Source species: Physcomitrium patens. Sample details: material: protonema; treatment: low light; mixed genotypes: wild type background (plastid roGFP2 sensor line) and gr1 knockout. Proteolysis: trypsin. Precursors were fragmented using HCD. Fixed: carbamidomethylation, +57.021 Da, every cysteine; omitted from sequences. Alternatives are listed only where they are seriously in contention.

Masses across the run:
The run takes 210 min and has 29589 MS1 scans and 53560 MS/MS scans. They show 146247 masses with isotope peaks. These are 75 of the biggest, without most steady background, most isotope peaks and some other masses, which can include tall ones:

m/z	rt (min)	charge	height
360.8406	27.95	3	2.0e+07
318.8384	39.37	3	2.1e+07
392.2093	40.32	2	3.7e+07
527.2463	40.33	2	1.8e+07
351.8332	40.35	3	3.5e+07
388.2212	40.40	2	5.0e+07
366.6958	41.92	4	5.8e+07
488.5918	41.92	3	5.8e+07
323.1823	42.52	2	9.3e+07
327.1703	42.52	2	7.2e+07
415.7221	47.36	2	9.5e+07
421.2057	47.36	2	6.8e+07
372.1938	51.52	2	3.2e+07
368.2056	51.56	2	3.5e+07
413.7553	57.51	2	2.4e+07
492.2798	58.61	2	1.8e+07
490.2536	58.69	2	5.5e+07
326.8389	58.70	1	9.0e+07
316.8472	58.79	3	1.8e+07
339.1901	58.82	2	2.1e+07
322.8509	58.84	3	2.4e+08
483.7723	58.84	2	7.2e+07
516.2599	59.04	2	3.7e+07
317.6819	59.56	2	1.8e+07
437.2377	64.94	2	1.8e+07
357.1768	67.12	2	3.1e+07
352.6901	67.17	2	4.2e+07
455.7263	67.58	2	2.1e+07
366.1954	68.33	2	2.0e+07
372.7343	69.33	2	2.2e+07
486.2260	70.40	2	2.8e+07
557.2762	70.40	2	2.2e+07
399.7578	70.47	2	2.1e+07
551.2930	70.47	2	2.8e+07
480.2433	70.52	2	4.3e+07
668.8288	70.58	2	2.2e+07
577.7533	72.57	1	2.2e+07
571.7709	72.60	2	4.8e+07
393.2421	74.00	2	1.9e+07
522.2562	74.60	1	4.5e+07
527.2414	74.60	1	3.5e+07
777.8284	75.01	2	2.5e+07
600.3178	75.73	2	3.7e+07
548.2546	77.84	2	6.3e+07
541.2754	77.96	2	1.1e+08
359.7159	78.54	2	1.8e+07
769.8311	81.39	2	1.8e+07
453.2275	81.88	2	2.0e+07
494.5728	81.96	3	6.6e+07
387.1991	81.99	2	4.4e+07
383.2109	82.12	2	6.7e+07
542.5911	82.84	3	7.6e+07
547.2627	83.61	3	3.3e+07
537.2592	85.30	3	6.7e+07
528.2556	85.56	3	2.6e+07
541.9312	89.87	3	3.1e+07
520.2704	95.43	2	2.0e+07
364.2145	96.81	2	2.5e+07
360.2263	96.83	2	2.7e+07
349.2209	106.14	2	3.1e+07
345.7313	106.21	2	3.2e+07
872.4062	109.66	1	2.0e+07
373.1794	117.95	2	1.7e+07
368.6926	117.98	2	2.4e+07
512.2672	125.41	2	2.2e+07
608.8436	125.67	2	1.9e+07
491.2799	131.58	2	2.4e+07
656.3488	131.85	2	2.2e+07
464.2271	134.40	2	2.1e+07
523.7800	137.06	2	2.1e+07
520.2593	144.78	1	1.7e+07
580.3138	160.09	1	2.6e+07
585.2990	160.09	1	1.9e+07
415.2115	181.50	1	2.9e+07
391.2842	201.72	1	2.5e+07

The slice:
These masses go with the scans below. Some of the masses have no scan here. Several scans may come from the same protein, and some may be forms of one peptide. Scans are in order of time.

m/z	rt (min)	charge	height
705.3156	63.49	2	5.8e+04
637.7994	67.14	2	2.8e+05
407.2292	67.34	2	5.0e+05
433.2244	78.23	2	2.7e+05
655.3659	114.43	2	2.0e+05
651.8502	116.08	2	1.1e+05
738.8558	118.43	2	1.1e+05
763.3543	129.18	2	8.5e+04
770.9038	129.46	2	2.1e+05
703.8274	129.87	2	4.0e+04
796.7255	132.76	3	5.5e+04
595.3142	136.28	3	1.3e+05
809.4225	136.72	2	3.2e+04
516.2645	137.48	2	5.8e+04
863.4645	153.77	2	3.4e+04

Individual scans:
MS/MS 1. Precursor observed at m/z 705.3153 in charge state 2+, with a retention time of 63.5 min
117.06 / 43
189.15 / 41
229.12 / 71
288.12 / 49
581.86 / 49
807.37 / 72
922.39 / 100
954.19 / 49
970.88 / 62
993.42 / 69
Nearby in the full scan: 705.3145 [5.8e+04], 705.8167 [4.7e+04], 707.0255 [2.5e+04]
Top hit: IDTSADGGSEGCLK - high
Explained peaks: 922.39 -> y9, 807.37 -> y8, 229.12 -> b2, 993.42 -> y10

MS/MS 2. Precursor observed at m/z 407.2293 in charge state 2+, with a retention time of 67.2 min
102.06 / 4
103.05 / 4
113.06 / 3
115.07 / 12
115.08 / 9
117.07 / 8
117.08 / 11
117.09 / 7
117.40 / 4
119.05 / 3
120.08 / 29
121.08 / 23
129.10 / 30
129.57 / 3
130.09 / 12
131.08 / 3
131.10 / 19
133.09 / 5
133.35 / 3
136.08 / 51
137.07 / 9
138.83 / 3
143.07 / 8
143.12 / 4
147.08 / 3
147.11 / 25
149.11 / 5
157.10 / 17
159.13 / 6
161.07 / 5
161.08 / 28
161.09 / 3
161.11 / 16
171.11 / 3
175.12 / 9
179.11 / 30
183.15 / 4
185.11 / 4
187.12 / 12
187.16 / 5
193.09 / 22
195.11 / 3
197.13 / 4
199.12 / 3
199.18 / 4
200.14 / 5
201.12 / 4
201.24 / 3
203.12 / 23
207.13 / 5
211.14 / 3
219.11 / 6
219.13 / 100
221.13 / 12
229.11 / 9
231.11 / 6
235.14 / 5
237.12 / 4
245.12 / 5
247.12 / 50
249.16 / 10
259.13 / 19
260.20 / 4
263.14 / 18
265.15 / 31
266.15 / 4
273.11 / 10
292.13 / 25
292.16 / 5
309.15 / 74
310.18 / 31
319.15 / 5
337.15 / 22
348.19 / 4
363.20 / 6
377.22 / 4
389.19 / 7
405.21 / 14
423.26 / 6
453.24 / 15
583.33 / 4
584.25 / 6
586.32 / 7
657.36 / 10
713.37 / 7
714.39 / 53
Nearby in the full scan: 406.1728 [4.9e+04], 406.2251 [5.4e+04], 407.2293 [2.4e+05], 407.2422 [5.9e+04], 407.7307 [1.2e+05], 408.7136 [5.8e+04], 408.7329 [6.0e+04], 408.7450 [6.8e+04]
Top hit: VGAYIYK - very high
Explained peaks: 714.39 -> y6, 136.08 -> Y immonium, 310.18 -> y2, 129.10 -> a2, 147.11 -> y1, 292.13 -> int(GAY), 157.10 -> b2, 405.21 -> int(GAYI), 130.09 -> y1-NH3, 657.36 -> y5, 586.32 -> y4, 423.26 -> y3, 200.14 -> a3, 348.19 -> int(AYI)

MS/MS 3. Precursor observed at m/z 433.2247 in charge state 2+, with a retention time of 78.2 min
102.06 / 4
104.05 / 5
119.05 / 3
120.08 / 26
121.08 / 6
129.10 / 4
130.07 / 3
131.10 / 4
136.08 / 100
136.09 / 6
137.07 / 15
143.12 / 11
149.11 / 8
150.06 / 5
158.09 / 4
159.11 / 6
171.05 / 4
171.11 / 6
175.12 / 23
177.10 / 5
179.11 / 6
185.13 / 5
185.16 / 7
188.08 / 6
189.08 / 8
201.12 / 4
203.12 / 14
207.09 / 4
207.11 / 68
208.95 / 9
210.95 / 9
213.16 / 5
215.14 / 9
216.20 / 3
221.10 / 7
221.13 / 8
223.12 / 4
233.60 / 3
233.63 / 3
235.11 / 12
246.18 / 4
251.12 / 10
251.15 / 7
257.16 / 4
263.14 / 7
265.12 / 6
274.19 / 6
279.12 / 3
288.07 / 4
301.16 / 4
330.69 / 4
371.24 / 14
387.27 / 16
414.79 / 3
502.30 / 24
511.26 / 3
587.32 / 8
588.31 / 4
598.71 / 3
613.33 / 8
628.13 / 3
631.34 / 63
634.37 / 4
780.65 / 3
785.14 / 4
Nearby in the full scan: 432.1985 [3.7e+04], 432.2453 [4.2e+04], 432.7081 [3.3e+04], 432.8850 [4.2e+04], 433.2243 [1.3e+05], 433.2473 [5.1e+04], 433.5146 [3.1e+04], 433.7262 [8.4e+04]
Top hit: AYEDLVR - very high
Explained peaks: 136.08 -> Y immonium, 207.11 -> a2, 631.34 -> y5, 502.30 -> y4, 175.12 -> y1, 387.27 -> y3, 235.11 -> b2, 613.33 -> y5-H2O, 185.16 -> int(LV-CO), 274.19 -> y2, 213.16 -> int(LV), 158.09 -> y1-NH3, 257.16 -> y2-NH3, 102.06 -> E immonium

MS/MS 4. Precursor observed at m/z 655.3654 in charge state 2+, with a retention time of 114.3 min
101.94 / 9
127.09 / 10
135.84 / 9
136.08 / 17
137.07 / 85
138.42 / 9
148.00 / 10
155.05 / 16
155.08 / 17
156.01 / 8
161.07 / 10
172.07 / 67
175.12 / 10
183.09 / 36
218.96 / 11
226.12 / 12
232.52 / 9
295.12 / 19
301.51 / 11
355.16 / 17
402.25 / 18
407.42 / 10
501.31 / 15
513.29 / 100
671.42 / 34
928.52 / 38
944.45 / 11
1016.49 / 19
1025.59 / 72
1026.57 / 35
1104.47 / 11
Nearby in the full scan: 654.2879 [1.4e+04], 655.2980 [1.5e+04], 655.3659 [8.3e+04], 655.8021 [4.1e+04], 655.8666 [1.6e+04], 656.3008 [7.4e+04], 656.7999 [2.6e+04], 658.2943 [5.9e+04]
Top hit: GNLPGAEGLVVQR - very high
Explained peaks: 513.29 -> y10++, 172.07 -> b2, 928.52 -> y9, 671.42 -> y6, 402.25 -> y3, 355.16 -> int(PGAE), 155.08 -> int(PG), 155.05 -> b2-NH3, 501.31 -> y4, 226.12 -> int(PGA), 175.12 -> y1, 127.09 -> int(PG-CO)

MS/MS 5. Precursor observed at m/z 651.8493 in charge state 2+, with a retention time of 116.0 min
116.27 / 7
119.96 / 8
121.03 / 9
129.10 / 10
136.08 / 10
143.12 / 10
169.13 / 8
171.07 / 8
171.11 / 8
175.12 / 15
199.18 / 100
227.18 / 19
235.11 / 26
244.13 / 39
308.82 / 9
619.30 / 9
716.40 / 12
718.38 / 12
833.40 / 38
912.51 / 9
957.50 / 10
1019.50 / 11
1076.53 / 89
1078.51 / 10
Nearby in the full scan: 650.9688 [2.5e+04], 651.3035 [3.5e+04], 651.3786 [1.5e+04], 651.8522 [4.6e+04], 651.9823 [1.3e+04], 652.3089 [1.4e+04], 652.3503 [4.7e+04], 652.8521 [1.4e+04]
Top hit: LIGSVDVEESVR - very high
Explained peaks: 199.18 -> a2, 1076.53 -> y10, 244.13 -> int(GSV), 833.40 -> y7, 227.18 -> b2, 175.12 -> y1, 718.38 -> y6, 1019.50 -> y9, 143.12 -> int(IG-CO), 619.30 -> y5, 171.11 -> int(IG)

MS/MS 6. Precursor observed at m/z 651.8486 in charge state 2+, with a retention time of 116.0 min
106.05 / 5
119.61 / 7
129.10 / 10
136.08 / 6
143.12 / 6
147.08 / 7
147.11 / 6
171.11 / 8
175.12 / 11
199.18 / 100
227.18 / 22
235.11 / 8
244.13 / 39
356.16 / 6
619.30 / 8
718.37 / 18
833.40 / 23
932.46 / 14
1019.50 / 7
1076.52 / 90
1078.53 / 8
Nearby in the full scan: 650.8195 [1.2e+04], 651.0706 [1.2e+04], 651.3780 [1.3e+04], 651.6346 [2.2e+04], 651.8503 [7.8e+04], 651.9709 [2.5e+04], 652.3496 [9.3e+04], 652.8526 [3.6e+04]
The same precursor as scan 5 and at about the same time. The peaks in common include scan 5's b2, y1, y5, y6, y7, y9 and y10.
Top hit: LIGSVDVEESVR - very high
Explained peaks: 199.18 -> a2, 1076.52 -> y10, 244.13 -> int(GSV), 833.40 -> y7, 227.18 -> b2, 718.37 -> y6, 932.46 -> y8, 175.12 -> y1, 619.30 -> y5, 171.11 -> int(IG), 1019.50 -> y9, 143.12 -> int(IG-CO)

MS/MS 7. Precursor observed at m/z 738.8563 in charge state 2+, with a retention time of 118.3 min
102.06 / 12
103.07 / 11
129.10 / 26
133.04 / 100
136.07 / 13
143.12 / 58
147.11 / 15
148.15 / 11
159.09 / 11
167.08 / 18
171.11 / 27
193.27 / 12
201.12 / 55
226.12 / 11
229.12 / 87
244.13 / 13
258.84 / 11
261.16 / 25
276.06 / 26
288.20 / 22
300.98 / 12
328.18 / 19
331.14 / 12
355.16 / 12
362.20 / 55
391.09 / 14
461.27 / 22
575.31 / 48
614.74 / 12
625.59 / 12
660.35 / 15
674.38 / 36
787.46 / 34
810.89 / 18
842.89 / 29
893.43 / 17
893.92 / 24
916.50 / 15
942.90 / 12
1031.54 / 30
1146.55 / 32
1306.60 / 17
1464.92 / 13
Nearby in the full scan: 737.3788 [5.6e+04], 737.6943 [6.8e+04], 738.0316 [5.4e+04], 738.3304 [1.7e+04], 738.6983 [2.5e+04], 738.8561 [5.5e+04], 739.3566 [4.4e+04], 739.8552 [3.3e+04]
Top hit: GLCDDELVNVTNK - very high
Explained peaks: 133.04 -> C(cam) immonium, 143.12 -> a2, 362.20 -> y3, 201.12 -> int(VT), 575.31 -> y5, 674.38 -> y6, 787.46 -> y7, 1146.55 -> y10, 1031.54 -> y9, 171.11 -> b2, 276.06 -> int(CD), 129.10 -> y1-H2O, 261.16 -> y2, 461.27 -> y4, 1306.60 -> y11, 916.50 -> y8, 147.11 -> y1, 391.09 -> int(CDD), 244.13 -> y2-NH3, 331.14 -> b3, 102.06 -> E immonium

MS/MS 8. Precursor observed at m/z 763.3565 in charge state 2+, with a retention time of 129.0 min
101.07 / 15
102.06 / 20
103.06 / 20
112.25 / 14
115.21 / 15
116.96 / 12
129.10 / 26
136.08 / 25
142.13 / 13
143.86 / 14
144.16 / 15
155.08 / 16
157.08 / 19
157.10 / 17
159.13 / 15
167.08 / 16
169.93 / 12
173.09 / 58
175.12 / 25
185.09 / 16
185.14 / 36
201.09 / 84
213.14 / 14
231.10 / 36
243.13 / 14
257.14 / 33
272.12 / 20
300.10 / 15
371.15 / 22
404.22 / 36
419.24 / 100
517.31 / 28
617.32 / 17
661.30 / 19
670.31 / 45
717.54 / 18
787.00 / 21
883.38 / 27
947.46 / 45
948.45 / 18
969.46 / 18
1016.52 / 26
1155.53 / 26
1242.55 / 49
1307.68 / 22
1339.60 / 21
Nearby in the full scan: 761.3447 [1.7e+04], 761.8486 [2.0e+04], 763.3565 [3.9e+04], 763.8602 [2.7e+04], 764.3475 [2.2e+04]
Top hit: VSPSADNCYIPFR - very high
Explained peaks: 419.24 -> y3, 1242.55 -> y10, 670.31 -> y11++, 1155.53 -> y9, 175.12 -> y1, 136.08 -> Y immonium, 371.15 -> int(PSAD), 1339.60 -> y11, 272.12 -> int(SPS), 661.30 -> y11-H2O++, 969.46 -> y7

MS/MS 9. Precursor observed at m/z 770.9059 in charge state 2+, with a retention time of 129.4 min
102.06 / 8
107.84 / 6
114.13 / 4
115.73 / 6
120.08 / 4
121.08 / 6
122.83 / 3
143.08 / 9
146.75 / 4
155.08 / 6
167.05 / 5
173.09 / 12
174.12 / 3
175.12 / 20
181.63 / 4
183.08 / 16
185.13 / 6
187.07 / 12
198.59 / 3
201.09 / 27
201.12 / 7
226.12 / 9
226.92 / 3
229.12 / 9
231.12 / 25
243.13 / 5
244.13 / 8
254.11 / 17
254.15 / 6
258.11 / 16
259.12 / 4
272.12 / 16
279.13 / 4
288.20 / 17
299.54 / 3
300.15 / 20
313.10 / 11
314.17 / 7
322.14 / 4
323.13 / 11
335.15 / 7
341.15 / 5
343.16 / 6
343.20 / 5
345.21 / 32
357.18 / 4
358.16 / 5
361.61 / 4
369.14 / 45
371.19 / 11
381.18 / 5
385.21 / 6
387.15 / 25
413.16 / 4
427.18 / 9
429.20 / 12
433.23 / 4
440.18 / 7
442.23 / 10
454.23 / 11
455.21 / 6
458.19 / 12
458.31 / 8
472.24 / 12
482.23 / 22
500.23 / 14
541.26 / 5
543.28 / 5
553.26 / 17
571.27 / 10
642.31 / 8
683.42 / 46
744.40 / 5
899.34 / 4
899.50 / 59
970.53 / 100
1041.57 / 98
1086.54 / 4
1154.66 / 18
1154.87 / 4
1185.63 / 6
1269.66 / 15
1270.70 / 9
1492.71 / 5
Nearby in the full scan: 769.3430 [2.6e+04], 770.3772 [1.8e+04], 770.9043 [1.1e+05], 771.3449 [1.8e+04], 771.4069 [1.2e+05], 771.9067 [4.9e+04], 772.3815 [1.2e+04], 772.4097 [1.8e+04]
Top hit: EAADLAAESPQGILR - very high
Explained peaks: 970.53 -> y9, 1041.57 -> y10, 899.50 -> y8, 683.42 -> y6, 369.14 -> b4-H2O, 201.09 -> b2, 387.15 -> b4, 482.23 -> b5-H2O, 300.15 -> int(ADL), 175.12 -> y1, 1154.66 -> y11, 553.26 -> b6-H2O, 288.20 -> y2, 254.11 -> b3-H2O, 272.12 -> b3, 258.11 -> int(AAD), 183.08 -> b2-H2O, 1269.66 -> y12, 500.23 -> b5, 187.07 -> int(AD), 472.24 -> a5, 173.09 -> a2, 371.19 -> int(AADL), 571.27 -> b6, 143.08 -> int(AA), 226.12 -> int(PQ), 229.12 -> int(DL), 102.06 -> a1, 642.31 -> b7, 244.13 -> a3, 458.31 -> y4, 201.12 -> int(DL-CO), 385.21 -> int(LAAE), 185.13 -> int(LA), 543.28 -> a6

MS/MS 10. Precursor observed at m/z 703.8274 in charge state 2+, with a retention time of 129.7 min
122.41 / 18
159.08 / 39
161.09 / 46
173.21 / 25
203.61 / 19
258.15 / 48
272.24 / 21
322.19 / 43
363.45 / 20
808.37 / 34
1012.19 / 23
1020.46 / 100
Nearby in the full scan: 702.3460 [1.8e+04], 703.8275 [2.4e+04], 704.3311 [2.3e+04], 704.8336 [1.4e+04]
Top hit: TGVEPDLEEDFR - high
Explained peaks: 1020.46 -> y8, 258.15 -> b3, 322.19 -> y2, 159.08 -> b2, 808.37 -> y6

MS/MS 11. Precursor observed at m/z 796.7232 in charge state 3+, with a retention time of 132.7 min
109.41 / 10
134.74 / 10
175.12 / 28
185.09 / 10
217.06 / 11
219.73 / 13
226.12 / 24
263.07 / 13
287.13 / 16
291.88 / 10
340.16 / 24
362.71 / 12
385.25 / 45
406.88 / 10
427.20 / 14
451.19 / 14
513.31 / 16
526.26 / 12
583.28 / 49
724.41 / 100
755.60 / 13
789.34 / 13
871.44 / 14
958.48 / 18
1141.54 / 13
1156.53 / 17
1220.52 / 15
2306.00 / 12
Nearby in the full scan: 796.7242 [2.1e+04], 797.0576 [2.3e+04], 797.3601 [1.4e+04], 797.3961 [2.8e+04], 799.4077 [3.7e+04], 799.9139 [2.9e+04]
Top hit: ETSPQNSVVIIDM[Oxidation]SM[Oxidation]PNQPLR - high
Explained peaks: 724.41 -> y6, 385.25 -> y3, 175.12 -> y1, 340.16 -> int(PQN), 226.12 -> int(PQ), 958.48 -> y8, 1156.53 -> y10-CH4SO, 513.31 -> y4, 1220.52 -> y10, 871.44 -> y7, 263.07 -> int(DM[Oxidation]), 362.71 -> y6++, 185.09 -> int(SP)

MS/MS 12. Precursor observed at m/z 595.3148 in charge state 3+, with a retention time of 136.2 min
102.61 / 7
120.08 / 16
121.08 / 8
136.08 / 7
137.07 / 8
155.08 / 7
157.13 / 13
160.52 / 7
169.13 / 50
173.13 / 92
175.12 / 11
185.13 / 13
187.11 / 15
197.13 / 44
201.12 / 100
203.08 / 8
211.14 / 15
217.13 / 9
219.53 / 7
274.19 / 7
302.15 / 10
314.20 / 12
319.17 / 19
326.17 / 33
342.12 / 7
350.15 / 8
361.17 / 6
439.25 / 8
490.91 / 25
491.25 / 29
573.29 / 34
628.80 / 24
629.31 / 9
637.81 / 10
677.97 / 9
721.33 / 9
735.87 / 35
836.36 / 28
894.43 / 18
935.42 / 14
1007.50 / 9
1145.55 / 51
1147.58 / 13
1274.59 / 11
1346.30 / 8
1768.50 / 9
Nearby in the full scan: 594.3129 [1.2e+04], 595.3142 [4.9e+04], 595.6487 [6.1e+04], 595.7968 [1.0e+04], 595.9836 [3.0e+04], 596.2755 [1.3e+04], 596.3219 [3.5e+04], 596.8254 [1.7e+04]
Top hit: SLLPVEPLVDECEKR - very high
Explained peaks: 201.12 -> b2, 173.13 -> a2, 1145.55 -> y9, 169.13 -> int(PV-CO), 197.13 -> int(PV), 735.87 -> y12++, 573.29 -> y9++, 326.17 -> int(PVE), 491.25 -> y12+++ isotope, 836.36 -> y6, 490.91 -> y12+++, 628.80 -> y10-H2O++, 211.14 -> int(LP), 935.42 -> y7, 314.20 -> b3, 175.12 -> y1, 1274.59 -> y10, 637.81 -> y10++, 721.33 -> y5, 439.25 -> int(LPVE), 361.17 -> y5++

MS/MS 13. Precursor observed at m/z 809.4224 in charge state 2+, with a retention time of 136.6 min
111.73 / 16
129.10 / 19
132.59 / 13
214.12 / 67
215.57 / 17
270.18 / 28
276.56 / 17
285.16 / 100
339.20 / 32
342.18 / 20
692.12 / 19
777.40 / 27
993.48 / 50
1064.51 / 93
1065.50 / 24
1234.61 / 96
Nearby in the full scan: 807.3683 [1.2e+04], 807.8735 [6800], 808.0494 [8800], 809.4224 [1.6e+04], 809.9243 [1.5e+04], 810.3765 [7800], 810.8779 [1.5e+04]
Top hit: VNAVGIATDFQNAAAR - high
Explained peaks: 285.16 -> b3, 1234.61 -> y12, 1064.51 -> y10, 214.12 -> b2, 993.48 -> y9, 270.18 -> int(VGI), 777.40 -> y7

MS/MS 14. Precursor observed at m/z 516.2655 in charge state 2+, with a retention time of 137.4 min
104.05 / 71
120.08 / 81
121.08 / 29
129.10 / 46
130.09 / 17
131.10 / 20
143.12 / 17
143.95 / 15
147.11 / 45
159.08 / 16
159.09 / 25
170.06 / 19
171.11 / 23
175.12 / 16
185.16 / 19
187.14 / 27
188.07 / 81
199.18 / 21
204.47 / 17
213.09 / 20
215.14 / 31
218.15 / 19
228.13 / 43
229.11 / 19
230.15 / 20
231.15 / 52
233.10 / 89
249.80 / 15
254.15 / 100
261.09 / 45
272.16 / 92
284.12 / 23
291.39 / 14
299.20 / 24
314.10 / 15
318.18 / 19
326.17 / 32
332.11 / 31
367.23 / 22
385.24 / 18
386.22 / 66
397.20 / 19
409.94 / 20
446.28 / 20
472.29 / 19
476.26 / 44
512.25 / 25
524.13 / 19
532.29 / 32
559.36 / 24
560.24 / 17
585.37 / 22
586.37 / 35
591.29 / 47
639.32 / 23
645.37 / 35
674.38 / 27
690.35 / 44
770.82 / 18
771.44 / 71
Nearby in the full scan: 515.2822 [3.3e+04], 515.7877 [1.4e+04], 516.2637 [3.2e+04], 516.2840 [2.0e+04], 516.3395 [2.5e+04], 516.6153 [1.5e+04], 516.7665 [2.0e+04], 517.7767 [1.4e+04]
Top hit: MEPDLWLK - high
Explained peaks: 233.10 -> a2, 771.44 -> y6, 104.05 -> M immonium, 386.22 -> y6++, 129.10 -> y1-H2O, 261.09 -> b2, 147.11 -> y1, 326.17 -> int(PDL), 674.38 -> y5, 512.25 -> int(PDLW), 159.09 -> W immonium, 559.36 -> y4, 446.28 -> y3, 130.09 -> y1-NH3

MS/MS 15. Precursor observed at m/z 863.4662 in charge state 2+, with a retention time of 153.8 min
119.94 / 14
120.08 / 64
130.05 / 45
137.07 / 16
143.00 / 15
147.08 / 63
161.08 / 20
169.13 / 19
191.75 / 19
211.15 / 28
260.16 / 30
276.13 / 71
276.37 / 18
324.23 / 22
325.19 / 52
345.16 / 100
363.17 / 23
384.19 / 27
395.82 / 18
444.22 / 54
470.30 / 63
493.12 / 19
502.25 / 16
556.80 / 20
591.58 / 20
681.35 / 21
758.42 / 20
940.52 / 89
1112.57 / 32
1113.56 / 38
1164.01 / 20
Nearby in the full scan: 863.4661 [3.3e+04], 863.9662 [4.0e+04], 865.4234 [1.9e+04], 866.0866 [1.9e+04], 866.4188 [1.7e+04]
Top hit: FQSVPVQPGQTSPLLQ - high
Explained peaks: 345.16 -> b3-H2O, 940.52 -> y9, 276.13 -> b2, 120.08 -> F immonium, 470.30 -> y4, 147.08 -> y1, 444.22 -> b4-H2O, 325.19 -> int(PVQ), 130.05 -> y1-NH3, 260.16 -> y2, 211.15 -> int(PL), 384.19 -> int(PGQT), 363.17 -> b3, 324.23 -> int(PLL)

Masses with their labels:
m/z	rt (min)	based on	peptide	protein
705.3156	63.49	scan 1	IDTSADGGSEGCLK	phospholipid:diacylglycerol acyltransferase (A0A2K1L2C7)
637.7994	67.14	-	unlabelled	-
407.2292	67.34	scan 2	VGAYIYK	Clathrin heavy chain (A9RFW2)
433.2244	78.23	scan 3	AYEDLVR	a variant or close relative of Clathrin heavy chain (A9RFW2)
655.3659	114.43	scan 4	GNLPGAEGLVVQR	Clathrin heavy chain (A9RFW2)
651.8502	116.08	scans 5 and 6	LIGSVDVEESVR	Mg-protoporphyrin IX chelatase (A9SD10)
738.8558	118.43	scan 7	GLCDDELVNVTNK	Clathrin heavy chain (A9RFW2)
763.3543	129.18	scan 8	VSPSADNCYIPFR	phospholipid:diacylglycerol acyltransferase (A0A2K1L2C7)
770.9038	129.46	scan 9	EAADLAAESPQGILR	Clathrin heavy chain (A9RFW2)
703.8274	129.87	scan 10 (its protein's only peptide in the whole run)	TGVEPDLEEDFR	Uncharacterized protein (A0A2K1IRH0) (rests on one peptide)
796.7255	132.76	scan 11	ETSPQNSVVIIDM[Oxidation]SM[Oxidation]PNQPLR	Clathrin heavy chain (A9RFW2)
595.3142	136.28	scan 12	SLLPVEPLVDECEKR	Clathrin heavy chain (A9RFW2)
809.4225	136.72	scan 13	VNAVGIATDFQNAAAR	Mg-protoporphyrin IX chelatase (A9SD10)
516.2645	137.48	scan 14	MEPDLWLK	Clathrin heavy chain (A9RFW2)
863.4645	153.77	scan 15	FQSVPVQPGQTSPLLQ	Clathrin heavy chain (A9RFW2)

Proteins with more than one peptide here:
- Scans 1 and 8: 2 peptides of phospholipid:diacylglycerol acyltransferase (LOC112275614, A0A2K1L2C7). These scans cover residues 560-586 of its 693 residues.
- Scans 2, 3, 4, 7, 9, 11, 12, 14 and 15: 9 peptides of Clathrin heavy chain (LOC112293143, A9RFW2) or of its close relatives.
- Scans 5, 6 and 13: 2 peptides of Mg-protoporphyrin IX chelatase (LOC112292484, A9SD10). These scans cover residues 207-218 and 314-329 of its 779 residues.